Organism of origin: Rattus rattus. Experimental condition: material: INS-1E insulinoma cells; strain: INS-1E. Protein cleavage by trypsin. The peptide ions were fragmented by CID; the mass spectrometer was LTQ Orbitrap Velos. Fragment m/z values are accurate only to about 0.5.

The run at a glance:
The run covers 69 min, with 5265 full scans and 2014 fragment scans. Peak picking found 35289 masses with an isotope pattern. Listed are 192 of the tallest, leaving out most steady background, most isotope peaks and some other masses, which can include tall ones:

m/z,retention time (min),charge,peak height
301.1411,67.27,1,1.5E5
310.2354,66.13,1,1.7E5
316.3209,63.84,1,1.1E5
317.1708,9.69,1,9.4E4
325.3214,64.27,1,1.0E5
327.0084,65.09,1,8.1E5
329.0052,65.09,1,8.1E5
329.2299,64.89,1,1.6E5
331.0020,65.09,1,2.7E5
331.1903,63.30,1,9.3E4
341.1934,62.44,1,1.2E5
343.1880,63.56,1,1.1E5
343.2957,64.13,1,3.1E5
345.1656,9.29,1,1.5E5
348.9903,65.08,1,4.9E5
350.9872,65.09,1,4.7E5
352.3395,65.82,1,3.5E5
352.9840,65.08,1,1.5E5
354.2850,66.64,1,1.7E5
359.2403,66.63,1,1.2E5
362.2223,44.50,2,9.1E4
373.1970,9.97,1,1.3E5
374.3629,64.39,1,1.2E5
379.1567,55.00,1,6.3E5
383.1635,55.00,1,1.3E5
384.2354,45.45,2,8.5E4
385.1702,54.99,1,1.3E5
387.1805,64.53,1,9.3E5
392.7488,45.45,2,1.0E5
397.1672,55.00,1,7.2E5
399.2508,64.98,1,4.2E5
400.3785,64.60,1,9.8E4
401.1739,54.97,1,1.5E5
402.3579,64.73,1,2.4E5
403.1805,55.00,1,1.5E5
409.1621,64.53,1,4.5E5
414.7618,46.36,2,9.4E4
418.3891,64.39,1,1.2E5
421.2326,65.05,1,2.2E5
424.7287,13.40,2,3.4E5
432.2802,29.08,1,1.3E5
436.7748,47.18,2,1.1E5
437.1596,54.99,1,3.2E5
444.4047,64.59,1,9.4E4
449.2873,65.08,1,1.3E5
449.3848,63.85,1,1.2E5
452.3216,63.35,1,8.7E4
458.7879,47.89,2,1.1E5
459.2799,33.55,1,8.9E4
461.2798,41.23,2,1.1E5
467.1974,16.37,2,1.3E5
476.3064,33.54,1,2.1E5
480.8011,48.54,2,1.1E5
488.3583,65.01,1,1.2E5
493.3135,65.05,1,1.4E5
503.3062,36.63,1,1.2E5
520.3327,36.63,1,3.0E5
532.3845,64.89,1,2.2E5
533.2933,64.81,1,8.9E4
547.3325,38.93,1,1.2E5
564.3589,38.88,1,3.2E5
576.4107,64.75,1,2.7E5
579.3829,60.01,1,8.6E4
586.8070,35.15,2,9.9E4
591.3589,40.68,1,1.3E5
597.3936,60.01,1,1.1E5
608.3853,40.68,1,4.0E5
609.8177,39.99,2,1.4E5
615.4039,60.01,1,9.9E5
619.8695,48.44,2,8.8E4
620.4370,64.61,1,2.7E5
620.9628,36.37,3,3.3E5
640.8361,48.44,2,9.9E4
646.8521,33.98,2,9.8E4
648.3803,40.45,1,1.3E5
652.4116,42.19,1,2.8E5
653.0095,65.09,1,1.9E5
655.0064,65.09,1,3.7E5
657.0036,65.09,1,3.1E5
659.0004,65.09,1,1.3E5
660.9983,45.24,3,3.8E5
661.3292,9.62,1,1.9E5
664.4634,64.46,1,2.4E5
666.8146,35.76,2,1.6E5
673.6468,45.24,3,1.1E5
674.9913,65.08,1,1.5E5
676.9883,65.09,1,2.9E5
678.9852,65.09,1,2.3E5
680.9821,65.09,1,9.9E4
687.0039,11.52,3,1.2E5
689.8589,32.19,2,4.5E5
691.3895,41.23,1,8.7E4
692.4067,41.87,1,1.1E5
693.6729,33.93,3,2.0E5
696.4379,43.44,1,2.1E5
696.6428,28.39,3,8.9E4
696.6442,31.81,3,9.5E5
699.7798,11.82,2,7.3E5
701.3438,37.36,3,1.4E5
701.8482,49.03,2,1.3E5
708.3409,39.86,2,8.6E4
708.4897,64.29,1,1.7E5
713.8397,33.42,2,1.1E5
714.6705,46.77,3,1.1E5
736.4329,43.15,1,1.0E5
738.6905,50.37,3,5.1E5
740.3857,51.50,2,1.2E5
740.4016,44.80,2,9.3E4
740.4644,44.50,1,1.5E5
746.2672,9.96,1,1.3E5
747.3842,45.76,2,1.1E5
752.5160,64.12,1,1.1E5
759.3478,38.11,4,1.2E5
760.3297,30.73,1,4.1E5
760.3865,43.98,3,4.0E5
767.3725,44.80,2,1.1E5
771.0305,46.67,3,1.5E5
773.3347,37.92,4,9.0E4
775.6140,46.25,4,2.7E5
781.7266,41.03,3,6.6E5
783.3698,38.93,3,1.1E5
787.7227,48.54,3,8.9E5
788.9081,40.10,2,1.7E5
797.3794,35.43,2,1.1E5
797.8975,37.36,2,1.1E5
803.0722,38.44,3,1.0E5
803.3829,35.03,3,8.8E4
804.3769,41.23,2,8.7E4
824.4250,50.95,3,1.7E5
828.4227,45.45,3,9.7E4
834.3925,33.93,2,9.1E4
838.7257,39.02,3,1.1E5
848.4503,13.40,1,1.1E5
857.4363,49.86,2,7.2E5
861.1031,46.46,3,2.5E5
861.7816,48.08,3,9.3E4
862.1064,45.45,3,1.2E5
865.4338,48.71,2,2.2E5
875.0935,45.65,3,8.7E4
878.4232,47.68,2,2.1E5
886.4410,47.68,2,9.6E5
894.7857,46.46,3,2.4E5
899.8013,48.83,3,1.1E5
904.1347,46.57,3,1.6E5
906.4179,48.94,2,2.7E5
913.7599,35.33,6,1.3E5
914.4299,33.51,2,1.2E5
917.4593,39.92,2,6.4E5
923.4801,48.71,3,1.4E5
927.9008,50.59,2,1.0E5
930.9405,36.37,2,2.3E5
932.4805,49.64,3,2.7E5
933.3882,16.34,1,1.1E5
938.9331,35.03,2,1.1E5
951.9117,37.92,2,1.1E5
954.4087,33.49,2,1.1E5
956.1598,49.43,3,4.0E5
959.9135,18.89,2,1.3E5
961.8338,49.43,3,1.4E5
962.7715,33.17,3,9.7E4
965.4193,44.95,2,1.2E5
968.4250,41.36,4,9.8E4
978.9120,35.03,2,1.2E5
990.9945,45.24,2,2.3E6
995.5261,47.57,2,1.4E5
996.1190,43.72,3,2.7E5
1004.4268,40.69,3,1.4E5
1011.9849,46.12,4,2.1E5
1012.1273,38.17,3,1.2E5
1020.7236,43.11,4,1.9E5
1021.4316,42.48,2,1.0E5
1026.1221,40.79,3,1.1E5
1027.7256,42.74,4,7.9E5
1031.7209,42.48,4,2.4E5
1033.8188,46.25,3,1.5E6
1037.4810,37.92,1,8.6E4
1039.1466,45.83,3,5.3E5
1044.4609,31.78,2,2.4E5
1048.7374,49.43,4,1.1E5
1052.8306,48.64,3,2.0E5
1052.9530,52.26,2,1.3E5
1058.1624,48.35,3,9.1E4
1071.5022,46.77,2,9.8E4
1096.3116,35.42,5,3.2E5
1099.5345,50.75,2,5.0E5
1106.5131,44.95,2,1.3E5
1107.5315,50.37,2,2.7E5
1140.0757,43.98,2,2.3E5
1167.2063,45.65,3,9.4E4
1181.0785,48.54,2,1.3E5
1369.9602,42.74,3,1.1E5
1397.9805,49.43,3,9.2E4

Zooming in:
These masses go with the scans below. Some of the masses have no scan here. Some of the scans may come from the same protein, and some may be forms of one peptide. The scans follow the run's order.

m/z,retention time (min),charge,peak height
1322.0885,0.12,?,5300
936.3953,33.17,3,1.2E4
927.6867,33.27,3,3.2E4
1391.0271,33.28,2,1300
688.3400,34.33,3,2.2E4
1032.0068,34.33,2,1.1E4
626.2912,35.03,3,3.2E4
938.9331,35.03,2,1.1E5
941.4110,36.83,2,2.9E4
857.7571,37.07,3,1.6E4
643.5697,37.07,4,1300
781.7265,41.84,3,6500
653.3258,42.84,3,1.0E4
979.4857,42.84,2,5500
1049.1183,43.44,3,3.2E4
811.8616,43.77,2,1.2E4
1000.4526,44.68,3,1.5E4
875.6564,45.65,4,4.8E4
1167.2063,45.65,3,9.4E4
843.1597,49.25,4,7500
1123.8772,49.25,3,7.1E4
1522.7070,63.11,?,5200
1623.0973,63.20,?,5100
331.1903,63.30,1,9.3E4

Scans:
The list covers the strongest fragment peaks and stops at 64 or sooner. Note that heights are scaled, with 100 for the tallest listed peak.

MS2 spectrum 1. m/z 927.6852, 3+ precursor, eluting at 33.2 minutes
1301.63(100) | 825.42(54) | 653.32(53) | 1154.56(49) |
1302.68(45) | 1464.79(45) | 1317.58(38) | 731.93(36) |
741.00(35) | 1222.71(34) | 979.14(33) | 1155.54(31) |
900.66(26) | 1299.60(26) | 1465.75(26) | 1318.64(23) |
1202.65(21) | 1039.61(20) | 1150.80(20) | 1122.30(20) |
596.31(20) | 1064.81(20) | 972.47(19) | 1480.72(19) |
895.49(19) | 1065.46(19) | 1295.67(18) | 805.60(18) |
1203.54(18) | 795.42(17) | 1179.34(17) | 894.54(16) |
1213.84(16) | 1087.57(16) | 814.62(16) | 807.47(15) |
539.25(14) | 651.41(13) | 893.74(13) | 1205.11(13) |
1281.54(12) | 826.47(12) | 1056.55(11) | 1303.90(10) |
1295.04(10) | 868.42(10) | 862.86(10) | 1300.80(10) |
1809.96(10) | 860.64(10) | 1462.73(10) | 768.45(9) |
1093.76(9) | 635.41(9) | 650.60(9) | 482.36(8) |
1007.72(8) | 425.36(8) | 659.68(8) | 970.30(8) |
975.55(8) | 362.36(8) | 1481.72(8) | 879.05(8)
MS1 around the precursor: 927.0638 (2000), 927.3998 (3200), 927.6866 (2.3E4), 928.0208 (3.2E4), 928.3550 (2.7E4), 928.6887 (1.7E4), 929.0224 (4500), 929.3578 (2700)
Suggested sequence: (+304.21)-GGM(+15.99)NDEDDFYDDDM(+15.99)GDGGGGSYR - confident
Protein: Zinc finger CCCH-type containing 4 (Zc3h4, A0A8I6G746, Rattus norvegicus)
Fragment assignments: 362.36 is b1, 425.36 is y3, 482.36 is y4, 539.25 is y5, 596.31 is y6, 635.41 is y7-H2O, 653.32 is y7, 659.68 is y13^2, 731.93 is y14-H2O^2, 741.00 is y14^2, 768.45 is y8, 795.42 is b5, 805.60 is y15-H2O^2, 807.47 is y9-H2O, 814.62 is y15^2, 825.42 is y9, 826.47 is y9 13C, 862.86 is y16-H2O^2, 972.47 is y10, 979.14 is b14^2, 1007.72 is b15^2, 1039.61 is b7, 1064.81 is b16^2, 1087.57 is y11, 1093.76 is b17^2, 1122.30 is b18^2, 1150.80 is b19^2, 1154.56 is b8, 1155.54 is b8 13C, 1179.34 is b20^2, 1202.65 is y12, 1203.54 is y12 13C, 1222.71 is b21^2, 1295.04 is b22-H2O^2, 1299.60 is y13-H2O, 1301.63 is b9, 1302.68 is b9 13C, 1317.58 is y13, 1318.64 is y13 13C, 1464.79 is b10, 1465.75 is b10 13C, 1480.72 is y14, 1481.72 is y14 13C, 1809.96 is b13

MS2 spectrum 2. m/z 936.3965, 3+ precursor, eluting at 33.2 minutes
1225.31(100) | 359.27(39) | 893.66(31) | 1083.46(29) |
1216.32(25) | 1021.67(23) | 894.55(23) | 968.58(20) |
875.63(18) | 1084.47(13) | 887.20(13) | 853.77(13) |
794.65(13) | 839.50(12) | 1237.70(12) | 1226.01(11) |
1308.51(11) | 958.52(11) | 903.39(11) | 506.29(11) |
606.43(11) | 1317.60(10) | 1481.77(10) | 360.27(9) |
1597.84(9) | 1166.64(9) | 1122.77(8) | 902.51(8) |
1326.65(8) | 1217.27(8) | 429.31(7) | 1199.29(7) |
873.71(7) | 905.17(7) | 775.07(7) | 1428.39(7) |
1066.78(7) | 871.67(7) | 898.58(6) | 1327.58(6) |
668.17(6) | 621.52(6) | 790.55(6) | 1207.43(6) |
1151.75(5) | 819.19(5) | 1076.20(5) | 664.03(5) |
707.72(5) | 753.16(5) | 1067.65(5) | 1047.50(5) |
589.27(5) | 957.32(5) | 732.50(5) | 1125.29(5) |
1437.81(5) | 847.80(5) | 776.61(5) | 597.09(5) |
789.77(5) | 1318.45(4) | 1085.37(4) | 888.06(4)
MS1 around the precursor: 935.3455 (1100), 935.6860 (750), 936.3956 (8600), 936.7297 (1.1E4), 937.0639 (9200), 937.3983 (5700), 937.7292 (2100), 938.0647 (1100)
Suggested sequence: (+304.21)-SVDTSVQTDDEDQDEW(+31.99)DM(+15.99)PSR - fairly confident
Protein: Protein piccolo (Pclo, Q9JKS6, Rattus norvegicus)
Fragment assignments: 359.27 is y3, 360.27 is y3 13C, 506.29 is y4, 606.43 is b3, 664.03 is y10^2, 732.50 is b11-H2O^2, 794.65 is b5, 839.50 is y6, 875.63 is b6-H2O, 893.66 is b6, 894.55 is b6 13C, 968.58 is y7, 1021.67 is b7, 1083.46 is y8, 1084.47 is y8 13C, 1122.77 is b8, 1151.75 is b17^2, 1216.32 is b18-H2O^2, 1225.31 is b18^2, 1237.70 is b9, 1308.51 is y10-H2O or b20-H2O^2, 1326.65 is y10, 1327.58 is y10 13C, 1481.77 is b11

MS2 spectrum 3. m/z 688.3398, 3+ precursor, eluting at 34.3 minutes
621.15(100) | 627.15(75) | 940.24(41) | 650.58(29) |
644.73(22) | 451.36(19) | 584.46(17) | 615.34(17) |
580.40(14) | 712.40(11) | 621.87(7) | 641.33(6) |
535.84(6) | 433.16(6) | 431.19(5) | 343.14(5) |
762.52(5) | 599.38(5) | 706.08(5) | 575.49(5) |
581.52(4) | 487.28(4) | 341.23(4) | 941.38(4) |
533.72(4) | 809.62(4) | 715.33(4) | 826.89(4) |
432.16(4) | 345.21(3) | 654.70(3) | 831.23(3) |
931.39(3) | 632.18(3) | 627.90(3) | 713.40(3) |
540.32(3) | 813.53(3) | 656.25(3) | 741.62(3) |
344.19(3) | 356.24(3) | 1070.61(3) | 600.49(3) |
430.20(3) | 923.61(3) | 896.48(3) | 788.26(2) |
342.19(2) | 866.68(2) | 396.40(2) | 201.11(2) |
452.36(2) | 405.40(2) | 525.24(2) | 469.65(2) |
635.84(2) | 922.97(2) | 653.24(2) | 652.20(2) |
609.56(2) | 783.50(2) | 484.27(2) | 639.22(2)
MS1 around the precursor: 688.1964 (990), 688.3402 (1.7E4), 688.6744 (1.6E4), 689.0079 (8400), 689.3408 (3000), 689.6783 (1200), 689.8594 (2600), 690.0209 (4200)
Suggested sequence: (+42.01)-AAPEEQDLTQEQTEK(+304.21) - confident
Protein: FAS-associated factor 2 (rCG_24095, A6KAX8, Rattus norvegicus)
Fragment assignments: 451.36 is y1, 452.36 is y1 13C, 540.32 is b5, 580.40 is y2, 581.52 is y2 13C, 584.46 is y7^2, 762.52 is y10^2, 809.62 is y4, 826.89 is y11^2, 896.48 is b8, 940.24 is y13^2

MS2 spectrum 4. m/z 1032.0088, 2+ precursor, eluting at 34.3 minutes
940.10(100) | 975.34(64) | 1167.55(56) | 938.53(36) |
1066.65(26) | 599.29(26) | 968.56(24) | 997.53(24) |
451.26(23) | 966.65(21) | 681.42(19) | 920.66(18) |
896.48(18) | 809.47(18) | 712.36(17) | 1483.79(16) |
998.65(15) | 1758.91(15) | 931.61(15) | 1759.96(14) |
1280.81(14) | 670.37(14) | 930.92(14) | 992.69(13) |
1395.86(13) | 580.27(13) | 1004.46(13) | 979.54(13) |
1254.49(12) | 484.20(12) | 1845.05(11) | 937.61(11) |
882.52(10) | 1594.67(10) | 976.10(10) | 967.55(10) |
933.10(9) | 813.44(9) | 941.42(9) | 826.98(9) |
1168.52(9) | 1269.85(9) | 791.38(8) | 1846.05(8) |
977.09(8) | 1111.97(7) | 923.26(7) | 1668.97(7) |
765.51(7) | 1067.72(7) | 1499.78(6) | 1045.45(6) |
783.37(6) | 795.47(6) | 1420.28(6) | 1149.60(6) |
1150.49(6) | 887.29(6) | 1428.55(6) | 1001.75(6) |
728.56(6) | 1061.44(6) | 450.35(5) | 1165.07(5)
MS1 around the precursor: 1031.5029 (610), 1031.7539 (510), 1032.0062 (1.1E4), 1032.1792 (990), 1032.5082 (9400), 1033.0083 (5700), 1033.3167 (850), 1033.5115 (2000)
Same neutral mass as scan 3, in a different charge state and at about the same time. The peaks in common include that scan's b8, y1, y2, y4, y11^2 and y13^2.
Suggested sequence: (+42.01)-AAPEEQDLTQEQTEK(+304.21) - confident
Protein: FAS-associated factor 2 (rCG_24095, A6KAX8, Rattus norvegicus)
Fragment assignments: 451.26 is y1, 580.27 is y2, 681.42 is y3, 765.51 is b7-H2O, 783.37 is b7, 791.38 is y4-H2O, 809.47 is y4, 826.98 is y11^2, 882.52 is y12-H2O^2, 896.48 is b8, 920.66 is y5-H2O, 938.53 is y5, 940.10 is y13^2, 966.65 is y14-H2O^2, 975.34 is y14^2, 979.54 is b9-H2O, 997.53 is b9, 998.65 is b9 13C, 1066.65 is y6, 1067.72 is y6 13C, 1149.60 is y7-H2O, 1167.55 is y7, 1168.52 is y7 13C, 1254.49 is b11, 1280.81 is y8, 1395.86 is y9, 1483.79 is b13, 1594.67 is b14-H2O

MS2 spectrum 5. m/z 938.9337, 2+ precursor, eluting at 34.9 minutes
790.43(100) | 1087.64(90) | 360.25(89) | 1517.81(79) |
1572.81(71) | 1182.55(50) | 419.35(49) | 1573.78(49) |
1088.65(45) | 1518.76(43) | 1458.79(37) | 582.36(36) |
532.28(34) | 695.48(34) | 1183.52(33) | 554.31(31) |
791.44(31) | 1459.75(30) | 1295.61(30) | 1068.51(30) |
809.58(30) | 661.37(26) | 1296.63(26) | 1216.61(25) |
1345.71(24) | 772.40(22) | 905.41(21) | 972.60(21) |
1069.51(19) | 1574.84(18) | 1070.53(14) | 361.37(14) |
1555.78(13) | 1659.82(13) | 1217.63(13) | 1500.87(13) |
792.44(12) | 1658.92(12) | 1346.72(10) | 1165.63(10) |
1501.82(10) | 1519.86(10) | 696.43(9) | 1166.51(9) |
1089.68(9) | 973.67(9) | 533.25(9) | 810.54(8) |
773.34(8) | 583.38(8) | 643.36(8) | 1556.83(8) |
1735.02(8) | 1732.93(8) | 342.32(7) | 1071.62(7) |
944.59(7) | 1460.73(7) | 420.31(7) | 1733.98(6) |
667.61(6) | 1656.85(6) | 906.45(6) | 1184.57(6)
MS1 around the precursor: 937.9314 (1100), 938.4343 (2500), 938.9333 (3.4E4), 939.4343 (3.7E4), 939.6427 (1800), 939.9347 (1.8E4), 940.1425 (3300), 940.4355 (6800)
Suggested sequence: (+304.21)-NYLNYDEEGDQGR - confident
Protein: Secretogranin-1 (Chgb, O35314, Rattus norvegicus)
Fragment assignments: 342.32 is y3-H2O, 360.25 is y3, 361.37 is y3 13C, 419.35 is b1, 420.31 is b1 13C, 532.28 is y5, 533.25 is y5 13C, 554.31 is a2, 582.36 is b2, 583.38 is b2 13C, 643.36 is y6-H2O, 661.37 is y6, 667.61 is a3, 695.48 is b3, 696.43 is b3 13C, 772.40 is y7-H2O, 773.34 is y7-H2O 13C, 790.43 is y7, 791.44 is y7 13C, 809.58 is b4, 810.54 is b4 13C, 905.41 is y8, 906.45 is y8 13C, 944.59 is a5, 972.60 is b5, 973.67 is b5 13C, 1068.51 is y9, 1069.51 is y9 13C, 1087.64 is b6, 1088.65 is b6 13C, 1182.55 is y10, 1183.52 is y10 13C, 1216.61 is b7, 1217.63 is b7 13C, 1295.61 is y11, 1296.63 is y11 13C, 1345.71 is b8, 1346.72 is b8 13C, 1458.79 is y12, 1459.75 is y12 13C, 1517.81 is b10, 1518.76 is b10 13C

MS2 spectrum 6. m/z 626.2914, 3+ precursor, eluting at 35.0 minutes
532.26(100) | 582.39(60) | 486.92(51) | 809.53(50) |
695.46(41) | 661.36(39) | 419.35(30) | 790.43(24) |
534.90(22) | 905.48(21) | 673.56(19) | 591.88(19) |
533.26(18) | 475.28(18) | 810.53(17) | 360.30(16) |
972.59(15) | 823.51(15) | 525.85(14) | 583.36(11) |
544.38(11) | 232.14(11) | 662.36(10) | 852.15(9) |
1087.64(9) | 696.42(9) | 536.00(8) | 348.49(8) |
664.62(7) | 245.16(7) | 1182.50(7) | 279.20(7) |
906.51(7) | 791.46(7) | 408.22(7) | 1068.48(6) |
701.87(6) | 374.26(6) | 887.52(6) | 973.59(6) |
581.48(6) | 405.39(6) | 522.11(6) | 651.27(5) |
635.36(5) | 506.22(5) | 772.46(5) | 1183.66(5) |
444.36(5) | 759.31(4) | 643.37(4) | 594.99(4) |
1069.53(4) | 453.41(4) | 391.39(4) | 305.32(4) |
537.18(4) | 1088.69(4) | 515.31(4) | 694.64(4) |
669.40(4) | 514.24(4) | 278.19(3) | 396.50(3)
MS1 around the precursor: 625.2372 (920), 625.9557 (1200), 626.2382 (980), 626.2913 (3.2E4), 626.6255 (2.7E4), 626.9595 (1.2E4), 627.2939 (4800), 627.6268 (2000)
The same neutral mass as scan 5, in a different charge state and at about the same time. Shared peaks include scan 5's b6, y3, y5, y6, y7, y8, y9 and y10.
Suggested sequence: (+304.21)-NYLNYDEEGDQGR - confident
Protein: Secretogranin-1 (Chgb, O35314, Rattus norvegicus)
Fragment assignments: 232.14 is y2, 360.30 is y3, 391.39 is a1, 419.35 is b1, 453.41 is y8^2, 475.28 is y4, 486.92 is b5^2, 514.24 is y5-H2O, 515.31 is y5-NH3, 525.85 is y9-H2O^2, 532.26 is y5, 533.26 is y5 13C, 534.90 is y9^2, 544.38 is b6^2, 582.39 is b2, 583.36 is b2 13C, 591.88 is y10^2, 643.37 is y6-H2O, 661.36 is y6, 662.36 is y6 13C, 673.56 is b8^2, 695.46 is b3, 696.42 is b3 13C, 701.87 is b9^2, 790.43 is y7, 809.53 is b4, 810.53 is b4 13C, 823.51 is b11^2, 852.15 is b12^2, 905.48 is y8, 906.51 is y8 13C, 972.59 is b5, 973.59 is b5 13C, 1068.48 is y9, 1069.53 is y9 13C, 1087.64 is b6, 1088.69 is b6 13C, 1182.50 is y10, 1183.66 is y10 13C

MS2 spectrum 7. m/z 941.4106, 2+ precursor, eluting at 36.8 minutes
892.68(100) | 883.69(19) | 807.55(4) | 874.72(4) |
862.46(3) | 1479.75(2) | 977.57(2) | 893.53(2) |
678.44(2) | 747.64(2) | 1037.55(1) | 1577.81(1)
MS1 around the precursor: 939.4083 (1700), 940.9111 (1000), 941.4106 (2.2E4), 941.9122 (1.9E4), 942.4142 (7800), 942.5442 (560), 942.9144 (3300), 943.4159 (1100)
Suggested sequence: (+304.21)-GSGTAS(+79.97)DDEFENLR - tentative; (+304.21)-GS(+79.97)GTASDDEFENLR - doubtful
Protein: E3 ubiquitin-protein ligase HUWE1 (Huwe1, P51593, Rattus norvegicus), if the peptide is right
Fragment assignments under the best match: 747.64 is b6-H3PO4, 807.55 is y6, 862.46 is b7-H3PO4, 892.68 is precursor-H3PO4^2, 977.57 is b8-H3PO4, 1037.55 is y8, 1577.81 is b12-NH3

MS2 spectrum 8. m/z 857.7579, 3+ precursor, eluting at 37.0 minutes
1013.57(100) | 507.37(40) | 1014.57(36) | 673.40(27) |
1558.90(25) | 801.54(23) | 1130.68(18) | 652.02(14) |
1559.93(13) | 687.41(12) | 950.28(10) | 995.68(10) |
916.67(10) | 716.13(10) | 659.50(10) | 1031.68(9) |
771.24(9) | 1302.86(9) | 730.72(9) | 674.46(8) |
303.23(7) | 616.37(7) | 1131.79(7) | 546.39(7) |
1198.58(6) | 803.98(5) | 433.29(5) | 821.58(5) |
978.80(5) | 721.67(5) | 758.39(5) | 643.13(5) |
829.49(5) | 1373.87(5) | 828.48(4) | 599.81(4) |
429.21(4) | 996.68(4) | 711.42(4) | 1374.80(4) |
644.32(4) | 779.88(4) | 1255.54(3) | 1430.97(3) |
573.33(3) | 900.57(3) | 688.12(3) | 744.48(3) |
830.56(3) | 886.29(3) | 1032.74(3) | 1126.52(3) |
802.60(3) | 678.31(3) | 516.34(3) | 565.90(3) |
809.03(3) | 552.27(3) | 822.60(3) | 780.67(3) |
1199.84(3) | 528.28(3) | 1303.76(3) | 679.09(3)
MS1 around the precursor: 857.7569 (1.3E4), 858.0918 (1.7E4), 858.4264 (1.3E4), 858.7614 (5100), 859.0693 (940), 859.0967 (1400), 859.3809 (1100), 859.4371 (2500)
Suggested sequence: (+304.21)-QILAADDVGDAGQPDGAGPTDQR - confident
Protein: Zinc finger and BTB domain-containing protein 7A (Zbtb7a, Q9QZ48, Rattus norvegicus)
Fragment assignments: 303.23 is y2, 433.29 is b1, 507.37 is y10^2, 546.39 is b2, 599.81 is y12^2, 616.37 is y5, 652.02 is b10^2, 659.50 is b3, 673.40 is y6, 674.46 is y6 13C, 687.41 is b11^2, 716.13 is b12^2, 730.72 is b4, 744.48 is y7, 771.24 is y16^2 or b13-H2O^2, 801.54 is y8 or b5, 916.67 is b6, 950.28 is b17^2, 978.80 is b18^2, 1013.57 is y10, 1014.57 is y10 13C, 1031.68 is b7, 1032.74 is b7 13C, 1130.68 is b8, 1131.79 is b8 13C, 1198.58 is y12, 1302.86 is b10, 1303.76 is b10 13C, 1373.87 is b11, 1374.80 is b11 13C, 1430.97 is b12, 1558.90 is b13, 1559.93 is b13 13C

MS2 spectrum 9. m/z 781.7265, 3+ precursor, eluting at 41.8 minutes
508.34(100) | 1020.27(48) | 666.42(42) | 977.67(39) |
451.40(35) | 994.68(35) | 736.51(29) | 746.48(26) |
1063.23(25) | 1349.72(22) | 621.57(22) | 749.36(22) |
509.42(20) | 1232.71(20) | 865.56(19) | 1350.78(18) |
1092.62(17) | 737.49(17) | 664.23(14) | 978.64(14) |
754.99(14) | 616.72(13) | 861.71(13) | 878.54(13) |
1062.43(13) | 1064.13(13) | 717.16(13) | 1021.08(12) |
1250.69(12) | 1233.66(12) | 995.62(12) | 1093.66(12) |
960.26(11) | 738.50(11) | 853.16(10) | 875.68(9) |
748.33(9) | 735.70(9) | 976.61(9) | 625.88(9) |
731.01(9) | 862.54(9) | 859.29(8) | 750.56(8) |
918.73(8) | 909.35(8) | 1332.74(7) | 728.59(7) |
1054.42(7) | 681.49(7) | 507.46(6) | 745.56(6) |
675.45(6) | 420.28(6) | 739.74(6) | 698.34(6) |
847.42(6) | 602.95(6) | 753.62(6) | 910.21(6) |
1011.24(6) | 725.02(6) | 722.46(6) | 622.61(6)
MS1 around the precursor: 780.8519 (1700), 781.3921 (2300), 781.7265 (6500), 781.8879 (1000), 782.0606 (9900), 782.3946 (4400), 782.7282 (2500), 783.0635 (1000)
Suggested sequence: (+304.21)-DDEVDVDGTVEEDLGK(+304.21) - confident
Protein: Endoplasmin (Hsp90b1, Q66HD0, Rattus norvegicus)
Fragment assignments: 420.28 is b1, 451.40 is y1, 507.46 is a2, 508.34 is y2, 509.42 is y2 13C, 621.57 is y3, 622.61 is y3 13C, 625.88 is b9^2, 664.23 is b3, 666.42 is b10-H2O^2, 731.01 is b11-H2O^2, 736.51 is y4, 737.49 is y4 13C, 745.56 is b4-H2O, 847.42 is y5-H2O, 853.16 is b13-H2O^2, 865.56 is y5, 878.54 is b5, 918.73 is b14^2, 976.61 is y6-H2O, 977.67 is b6, 978.64 is b6 13C, 994.68 is y6, 995.62 is y6 13C, 1092.62 is b7, 1250.69 is b9, 1349.72 is b10, 1350.78 is b10 13C

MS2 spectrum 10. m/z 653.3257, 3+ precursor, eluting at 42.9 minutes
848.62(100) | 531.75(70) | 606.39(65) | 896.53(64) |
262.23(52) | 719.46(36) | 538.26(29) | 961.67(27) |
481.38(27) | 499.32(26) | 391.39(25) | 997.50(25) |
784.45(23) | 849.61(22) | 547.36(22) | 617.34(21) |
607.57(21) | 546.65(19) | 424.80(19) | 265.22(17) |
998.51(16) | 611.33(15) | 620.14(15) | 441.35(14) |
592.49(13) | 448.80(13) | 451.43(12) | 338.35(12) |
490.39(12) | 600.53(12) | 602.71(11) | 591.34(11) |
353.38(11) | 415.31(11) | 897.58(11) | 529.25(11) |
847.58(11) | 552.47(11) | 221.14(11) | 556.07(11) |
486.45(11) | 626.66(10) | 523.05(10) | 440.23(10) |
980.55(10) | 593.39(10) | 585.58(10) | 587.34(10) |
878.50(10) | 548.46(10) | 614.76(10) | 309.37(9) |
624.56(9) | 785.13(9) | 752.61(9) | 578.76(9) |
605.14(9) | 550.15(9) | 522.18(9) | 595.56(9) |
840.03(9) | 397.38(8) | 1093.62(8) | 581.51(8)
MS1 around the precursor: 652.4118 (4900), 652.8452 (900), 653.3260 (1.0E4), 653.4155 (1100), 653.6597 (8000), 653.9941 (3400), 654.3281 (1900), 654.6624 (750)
Suggested sequence: (+304.21)-SDVLELTDENFESR - confident
Protein: Protein disulfide-isomerase A3 (Pdia3, P11598, Rattus norvegicus)
Fragment assignments: 262.23 is y2, 391.39 is y3 or y6^2, 448.80 is y7^2, 499.32 is y8^2, 523.05 is b7-H2O^2, 531.75 is b7^2, 538.26 is y4, 556.07 is y9^2, 606.39 is b3, 607.57 is b3 13C, 719.46 is b4, 840.03 is b12-H2O^2, 848.62 is b5, 849.61 is b5 13C, 896.53 is y7, 897.58 is y7 13C, 961.67 is b6, 997.50 is y8, 998.51 is y8 13C

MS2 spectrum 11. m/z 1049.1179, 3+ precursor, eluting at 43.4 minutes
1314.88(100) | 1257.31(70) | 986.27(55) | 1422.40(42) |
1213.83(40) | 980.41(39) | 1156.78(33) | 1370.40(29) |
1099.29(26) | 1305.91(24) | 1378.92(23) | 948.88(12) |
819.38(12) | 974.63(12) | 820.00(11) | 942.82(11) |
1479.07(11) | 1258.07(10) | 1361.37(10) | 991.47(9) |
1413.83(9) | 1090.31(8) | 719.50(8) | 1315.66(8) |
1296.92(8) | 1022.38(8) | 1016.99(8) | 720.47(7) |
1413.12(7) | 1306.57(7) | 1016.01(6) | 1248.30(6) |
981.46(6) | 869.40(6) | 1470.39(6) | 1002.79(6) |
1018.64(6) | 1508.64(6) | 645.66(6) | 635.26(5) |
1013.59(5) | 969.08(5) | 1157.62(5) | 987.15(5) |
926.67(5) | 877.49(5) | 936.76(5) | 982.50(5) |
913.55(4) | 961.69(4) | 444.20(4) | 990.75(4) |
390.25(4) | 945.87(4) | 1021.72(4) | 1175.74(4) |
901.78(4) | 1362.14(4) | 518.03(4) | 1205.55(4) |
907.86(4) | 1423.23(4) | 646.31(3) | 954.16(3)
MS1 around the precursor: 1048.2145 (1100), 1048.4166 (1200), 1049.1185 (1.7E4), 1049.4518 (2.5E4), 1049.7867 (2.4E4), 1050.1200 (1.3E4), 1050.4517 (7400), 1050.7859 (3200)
Suggested sequence: (+42.01)-M(+15.99)LSQDSNDDTEDVSLFDAEEETTSRPR - confident
Protein: Golgi apparatus membrane protein TVP23 homolog (Tvp23b, A6HFC9, Rattus norvegicus)
Fragment assignments: 390.25 is b3, 719.50 is y12^2, 819.38 is y14^2, 926.67 is y16^2, 948.88 is y25^3, 986.27 is b17^2 or y26^3, 1090.31 is y19-H2O^2 or y19-NH3^2, 1099.29 is y19^2, 1156.78 is y20^2, 1175.74 is y10, 1213.83 is y21^2, 1257.31 is y22^2, 1305.91 is y23-H2O^2 or y23-NH3^2, 1314.88 is y23^2, 1378.92 is y24^2, 1422.40 is y25^2, 1479.07 is y26^2, 1508.64 is b13

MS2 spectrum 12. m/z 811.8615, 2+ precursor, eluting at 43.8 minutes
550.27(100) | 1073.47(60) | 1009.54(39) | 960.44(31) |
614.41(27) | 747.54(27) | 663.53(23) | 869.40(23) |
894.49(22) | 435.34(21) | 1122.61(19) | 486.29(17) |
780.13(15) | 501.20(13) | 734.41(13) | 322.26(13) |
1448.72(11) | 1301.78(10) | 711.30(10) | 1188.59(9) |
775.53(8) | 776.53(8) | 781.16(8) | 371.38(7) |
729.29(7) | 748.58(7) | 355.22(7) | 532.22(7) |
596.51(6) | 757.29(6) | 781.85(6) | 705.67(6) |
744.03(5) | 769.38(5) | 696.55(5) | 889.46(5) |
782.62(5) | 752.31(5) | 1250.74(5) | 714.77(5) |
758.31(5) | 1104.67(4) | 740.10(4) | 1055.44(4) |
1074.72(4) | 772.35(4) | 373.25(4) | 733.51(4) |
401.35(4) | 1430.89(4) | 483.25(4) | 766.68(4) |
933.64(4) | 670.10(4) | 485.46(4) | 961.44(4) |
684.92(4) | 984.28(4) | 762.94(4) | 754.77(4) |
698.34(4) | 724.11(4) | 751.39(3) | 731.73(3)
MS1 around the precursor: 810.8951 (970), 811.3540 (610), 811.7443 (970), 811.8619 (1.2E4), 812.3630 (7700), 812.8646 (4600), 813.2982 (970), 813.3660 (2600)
Suggested sequence: (+42.01)-SDQQLDC(+57.02)ALDLM(+15.99)R - confident
Protein: F-actin-capping protein subunit beta (Capzb, Q5XI32, Rattus norvegicus)
Fragment assignments: 322.26 is y2, 355.22 is b3-H2O, 373.25 is b3, 435.34 is y3, 483.25 is b4-H2O, 501.20 is b4, 550.27 is y4, 614.41 is b5, 663.53 is y5, 711.30 is b6-H2O, 729.29 is b6, 734.41 is y6, 747.54 is y12^2, 889.46 is b7, 894.49 is y7, 960.44 is b8, 961.44 is b8 13C, 1009.54 is y8, 1055.44 is b9-H2O, 1073.47 is b9, 1104.67 is y9-H2O, 1122.61 is y9, 1188.59 is b10, 1250.74 is y10, 1301.78 is b11, 1448.72 is b12

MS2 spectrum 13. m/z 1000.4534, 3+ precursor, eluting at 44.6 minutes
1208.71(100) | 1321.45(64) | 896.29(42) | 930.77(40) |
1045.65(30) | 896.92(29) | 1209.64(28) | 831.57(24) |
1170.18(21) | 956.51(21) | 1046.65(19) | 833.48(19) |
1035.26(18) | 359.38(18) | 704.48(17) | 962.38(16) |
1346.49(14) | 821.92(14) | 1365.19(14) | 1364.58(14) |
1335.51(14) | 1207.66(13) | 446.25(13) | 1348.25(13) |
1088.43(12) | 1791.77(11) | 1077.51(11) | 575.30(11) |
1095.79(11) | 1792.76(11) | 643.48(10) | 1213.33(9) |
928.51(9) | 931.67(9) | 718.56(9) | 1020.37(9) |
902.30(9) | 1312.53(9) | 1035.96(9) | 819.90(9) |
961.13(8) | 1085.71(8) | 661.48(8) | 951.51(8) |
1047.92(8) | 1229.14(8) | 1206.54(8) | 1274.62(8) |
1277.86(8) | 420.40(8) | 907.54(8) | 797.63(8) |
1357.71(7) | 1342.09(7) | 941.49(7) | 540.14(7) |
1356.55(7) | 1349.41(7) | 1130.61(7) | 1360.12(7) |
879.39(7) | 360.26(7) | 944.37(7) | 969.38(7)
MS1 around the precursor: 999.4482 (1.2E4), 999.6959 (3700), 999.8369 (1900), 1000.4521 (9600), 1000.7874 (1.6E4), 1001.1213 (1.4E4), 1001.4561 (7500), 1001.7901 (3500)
Suggested sequence: (+304.21)-GSLVGLVDYPDDEEEDEEEESSPR - confident
Protein: RCG23322, isoform CRA_a (Ppp4r3b, A6JQA6, Rattus norvegicus)
Fragment assignments: 359.38 is y3, 446.25 is y4, 575.30 is y5, 643.48 is b4-H2O, 661.48 is b4, 704.48 is y6, 718.56 is b5, 831.57 is b6, 833.48 is y7, 896.29 is y15^2, 930.77 is b7, 931.67 is b7 13C, 944.37 is y8-H2O, 962.38 is y8, 1035.26 is y17^2, 1045.65 is b8, 1046.65 is b8 13C, 1077.51 is y9, 1170.18 is y20^2, 1206.54 is y10, 1208.71 is b9, 1209.64 is b9 13C, 1213.33 is b19^2, 1321.45 is b21^2, 1335.51 is y11, 1364.58 is b22^2, 1791.77 is y15, 1792.76 is y15 13C

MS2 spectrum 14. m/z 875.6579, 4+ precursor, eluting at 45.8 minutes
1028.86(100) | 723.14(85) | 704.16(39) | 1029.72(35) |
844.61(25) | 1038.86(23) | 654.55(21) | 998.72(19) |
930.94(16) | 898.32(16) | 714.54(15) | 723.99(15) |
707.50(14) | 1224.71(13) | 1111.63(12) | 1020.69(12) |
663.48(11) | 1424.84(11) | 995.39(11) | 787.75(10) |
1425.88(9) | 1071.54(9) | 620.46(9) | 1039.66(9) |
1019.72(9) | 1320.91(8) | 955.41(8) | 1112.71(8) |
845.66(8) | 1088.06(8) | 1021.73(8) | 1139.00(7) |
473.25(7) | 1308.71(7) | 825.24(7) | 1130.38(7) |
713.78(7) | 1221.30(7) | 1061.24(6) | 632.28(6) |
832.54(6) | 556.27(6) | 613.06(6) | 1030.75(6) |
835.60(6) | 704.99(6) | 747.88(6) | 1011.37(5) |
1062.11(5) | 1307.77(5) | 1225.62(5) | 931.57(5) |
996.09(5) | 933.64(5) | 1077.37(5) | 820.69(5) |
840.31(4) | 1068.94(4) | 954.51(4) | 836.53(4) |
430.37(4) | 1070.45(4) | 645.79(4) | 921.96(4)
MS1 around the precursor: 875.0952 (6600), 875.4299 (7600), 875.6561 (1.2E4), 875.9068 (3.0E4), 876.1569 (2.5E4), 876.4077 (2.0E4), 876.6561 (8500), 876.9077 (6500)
Suggested sequence: (+304.21)-DNSDFDLLTVSETANEPPQDEGNSFNSPR - fairly confident
Protein: Eukaryotic translation initiation factor 3 subunit D (Eif3d, Q6AYK8, Rattus norvegicus)
Fragment assignments: 473.25 is y4, 620.46 is y5, 663.48 is b9^2, 707.50 is y6, 723.14 is y13^2, 787.75 is y14^2, 844.61 is y15^2, 898.32 is b14-H2O^2, 995.39 is y18^2, 1019.72 is b16-H2O^2, 1028.86 is b16^2, 1038.86 is y19^2, 1077.37 is b17^2, 1088.06 is y20^2, 1111.63 is b7, 1112.71 is b7 13C, 1224.71 is b8, 1225.62 is b8 13C, 1307.77 is b9-H2O, 1308.71 is b9-NH3, 1424.84 is b10, 1425.88 is b10 13C

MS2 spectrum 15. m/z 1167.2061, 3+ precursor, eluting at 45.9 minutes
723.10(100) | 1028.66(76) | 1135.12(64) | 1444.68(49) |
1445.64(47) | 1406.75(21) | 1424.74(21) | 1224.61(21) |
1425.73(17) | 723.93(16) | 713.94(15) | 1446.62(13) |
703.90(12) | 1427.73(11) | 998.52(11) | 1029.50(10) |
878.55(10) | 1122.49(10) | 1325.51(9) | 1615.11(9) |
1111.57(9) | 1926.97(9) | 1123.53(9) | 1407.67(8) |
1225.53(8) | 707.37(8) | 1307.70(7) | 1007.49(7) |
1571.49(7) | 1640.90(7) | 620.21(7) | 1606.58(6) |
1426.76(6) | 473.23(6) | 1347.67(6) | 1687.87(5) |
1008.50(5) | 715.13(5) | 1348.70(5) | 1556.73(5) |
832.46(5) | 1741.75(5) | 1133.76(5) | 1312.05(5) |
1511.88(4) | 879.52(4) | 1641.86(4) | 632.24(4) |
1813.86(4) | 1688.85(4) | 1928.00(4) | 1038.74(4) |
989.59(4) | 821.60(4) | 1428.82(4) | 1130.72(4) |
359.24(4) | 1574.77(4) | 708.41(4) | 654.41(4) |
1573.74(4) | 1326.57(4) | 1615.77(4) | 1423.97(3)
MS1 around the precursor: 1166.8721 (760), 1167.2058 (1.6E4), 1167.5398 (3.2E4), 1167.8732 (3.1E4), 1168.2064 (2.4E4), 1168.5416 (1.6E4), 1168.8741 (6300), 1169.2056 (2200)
Same neutral mass as scan 14, at another charge and at about the same time. Recurring here: that scan's b8, b10, b16^2, y4, y5, y6, y13^2 and y19^2.
Suggested sequence: (+304.21)-DNSDFDLLTVSETANEPPQDEGNSFNSPR - confident
Protein: Eukaryotic translation initiation factor 3 subunit D (Eif3d, Q6AYK8, Rattus norvegicus)
Fragment assignments: 359.24 is y3, 473.23 is y4, 620.21 is y5, 707.37 is y6, 723.10 is y13^2, 878.55 is y8, 879.52 is y8 13C, 998.52 is b6, 1007.49 is y9, 1008.50 is y9 13C, 1028.66 is b16^2, 1038.74 is y19^2, 1111.57 is b7, 1122.49 is y10, 1123.53 is y10 13C, 1224.61 is b8, 1225.53 is b8 13C, 1307.70 is b9-H2O, 1325.51 is b9, 1326.57 is b9 13C, 1347.67 is y12, 1348.70 is y12 13C, 1406.75 is b10-H2O, 1424.74 is b10, 1425.73 is b10 13C, 1427.73 is y13-NH3, 1428.82 is y13-NH3 13C, 1444.68 is y13, 1445.64 is y13 13C, 1511.88 is b11, 1556.73 is y14-NH3, 1573.74 is y14, 1574.77 is y14 13C, 1615.11 is b27^2, 1640.90 is b12, 1641.86 is b12 13C, 1687.87 is y15, 1688.85 is y15 13C, 1926.97 is b15, 1928.00 is b15 13C

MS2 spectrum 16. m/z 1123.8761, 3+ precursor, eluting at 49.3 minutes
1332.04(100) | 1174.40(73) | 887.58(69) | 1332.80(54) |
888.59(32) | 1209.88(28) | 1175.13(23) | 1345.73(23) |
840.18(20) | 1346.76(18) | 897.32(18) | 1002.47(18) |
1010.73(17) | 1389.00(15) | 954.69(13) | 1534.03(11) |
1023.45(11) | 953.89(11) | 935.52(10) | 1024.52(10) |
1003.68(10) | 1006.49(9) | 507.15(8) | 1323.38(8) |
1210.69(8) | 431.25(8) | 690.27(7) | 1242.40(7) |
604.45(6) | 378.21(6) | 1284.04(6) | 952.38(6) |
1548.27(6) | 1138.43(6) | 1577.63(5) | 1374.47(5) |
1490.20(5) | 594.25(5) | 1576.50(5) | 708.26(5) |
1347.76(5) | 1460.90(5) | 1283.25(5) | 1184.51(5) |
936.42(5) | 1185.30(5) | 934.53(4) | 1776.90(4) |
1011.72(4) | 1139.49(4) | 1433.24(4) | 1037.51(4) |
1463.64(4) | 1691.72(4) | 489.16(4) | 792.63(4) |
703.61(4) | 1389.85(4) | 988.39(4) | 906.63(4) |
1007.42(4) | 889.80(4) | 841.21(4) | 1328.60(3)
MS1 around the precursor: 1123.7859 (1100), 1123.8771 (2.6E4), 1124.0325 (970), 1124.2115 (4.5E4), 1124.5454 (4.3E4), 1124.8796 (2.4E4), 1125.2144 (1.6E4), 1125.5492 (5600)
Suggested sequence: (+42.01)-SDFDSNPFADPDLNNPFK(+304.21)DPSVTQVTR - confident
Protein: Secretory carrier-associated membrane protein 1 (Scamp1, P56603, Rattus norvegicus)
Fragment assignments: 489.16 is b4-H2O, 507.15 is b4, 594.25 is b5, 604.45 is y5, 690.27 is b6-H2O, 703.61 is y6, 708.26 is b6, 840.18 is y12^2, 887.58 is y8, 888.59 is y8 13C, 897.32 is y13^2, 935.52 is b8-NH3, 936.42 is b8-NH3 13C, 952.38 is b8, 953.89 is y14^2, 1002.47 is y9, 1006.49 is b9-NH3, 1007.42 is b9-NH3 13C, 1010.73 is y15^2, 1023.45 is b9, 1138.43 is b10, 1139.49 is b10 13C, 1174.40 is y18^2, 1184.51 is b18^2, 1209.88 is y19^2, 1242.40 is b19^2, 1283.25 is y20^2, 1332.04 is y21^2, 1389.00 is y22^2, 1463.64 is b13, 1577.63 is b14, 1691.72 is b15

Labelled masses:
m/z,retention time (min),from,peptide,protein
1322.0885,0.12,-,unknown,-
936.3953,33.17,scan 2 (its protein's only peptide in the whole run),(+304.21)-SVDTSVQTDDEDQDEW(+31.99)DM(+15.99)PSR,Pclo (rests on one peptide)
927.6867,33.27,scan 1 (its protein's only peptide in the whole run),(+304.21)-GGM(+15.99)NDEDDFYDDDM(+15.99)GDGGGGSYR,Zc3h4 (rests on one peptide)
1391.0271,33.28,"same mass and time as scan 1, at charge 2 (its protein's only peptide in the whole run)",(+304.21)-GGM(+15.99)NDEDDFYDDDM(+15.99)GDGGGGSYR,Zc3h4 (rests on one peptide)
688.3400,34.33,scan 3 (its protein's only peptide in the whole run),(+42.01)-AAPEEQDLTQEQTEK(+304.21),FAS-associated factor 2 (A6KAX8) (rests on one peptide)
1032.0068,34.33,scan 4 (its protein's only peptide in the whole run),(+42.01)-AAPEEQDLTQEQTEK(+304.21),FAS-associated factor 2 (A6KAX8) (rests on one peptide)
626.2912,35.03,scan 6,(+304.21)-NYLNYDEEGDQGR,Chgb
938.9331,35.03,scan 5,(+304.21)-NYLNYDEEGDQGR,Chgb
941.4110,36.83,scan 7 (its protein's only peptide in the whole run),(+304.21)-GSGTAS(+79.97)DDEFENLR (only a guess),"Huwe1, if the peptide is right (rests on one peptide)"
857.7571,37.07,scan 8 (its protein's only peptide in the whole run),(+304.21)-QILAADDVGDAGQPDGAGPTDQR,Zbtb7a (rests on one peptide)
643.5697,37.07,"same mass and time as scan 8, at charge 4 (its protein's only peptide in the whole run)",(+304.21)-QILAADDVGDAGQPDGAGPTDQR,Zbtb7a (rests on one peptide)
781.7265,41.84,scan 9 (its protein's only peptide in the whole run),(+304.21)-DDEVDVDGTVEEDLGK(+304.21),Hsp90b1 (rests on one peptide)
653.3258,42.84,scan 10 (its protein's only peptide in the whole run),(+304.21)-SDVLELTDENFESR,Pdia3 (rests on one peptide)
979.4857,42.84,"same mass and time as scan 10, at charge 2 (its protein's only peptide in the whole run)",(+304.21)-SDVLELTDENFESR,Pdia3 (rests on one peptide)
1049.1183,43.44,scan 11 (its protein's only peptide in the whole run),(+42.01)-M(+15.99)LSQDSNDDTEDVSLFDAEEETTSRPR,Tvp23b (rests on one peptide)
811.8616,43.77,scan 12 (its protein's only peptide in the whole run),(+42.01)-SDQQLDC(+57.02)ALDLM(+15.99)R,Capzb (rests on one peptide)
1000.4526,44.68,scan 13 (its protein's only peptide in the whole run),(+304.21)-GSLVGLVDYPDDEEEDEEEESSPR,Ppp4r3b (rests on one peptide)
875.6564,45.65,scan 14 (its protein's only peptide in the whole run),(+304.21)-DNSDFDLLTVSETANEPPQDEGNSFNSPR,Eif3d (rests on one peptide)
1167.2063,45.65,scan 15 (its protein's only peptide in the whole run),(+304.21)-DNSDFDLLTVSETANEPPQDEGNSFNSPR,Eif3d (rests on one peptide)
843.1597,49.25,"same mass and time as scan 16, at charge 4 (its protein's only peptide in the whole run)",(+42.01)-SDFDSNPFADPDLNNPFK(+304.21)DPSVTQVTR,Scamp1 (rests on one peptide)
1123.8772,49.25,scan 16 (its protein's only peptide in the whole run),(+42.01)-SDFDSNPFADPDLNNPFK(+304.21)DPSVTQVTR,Scamp1 (rests on one peptide)
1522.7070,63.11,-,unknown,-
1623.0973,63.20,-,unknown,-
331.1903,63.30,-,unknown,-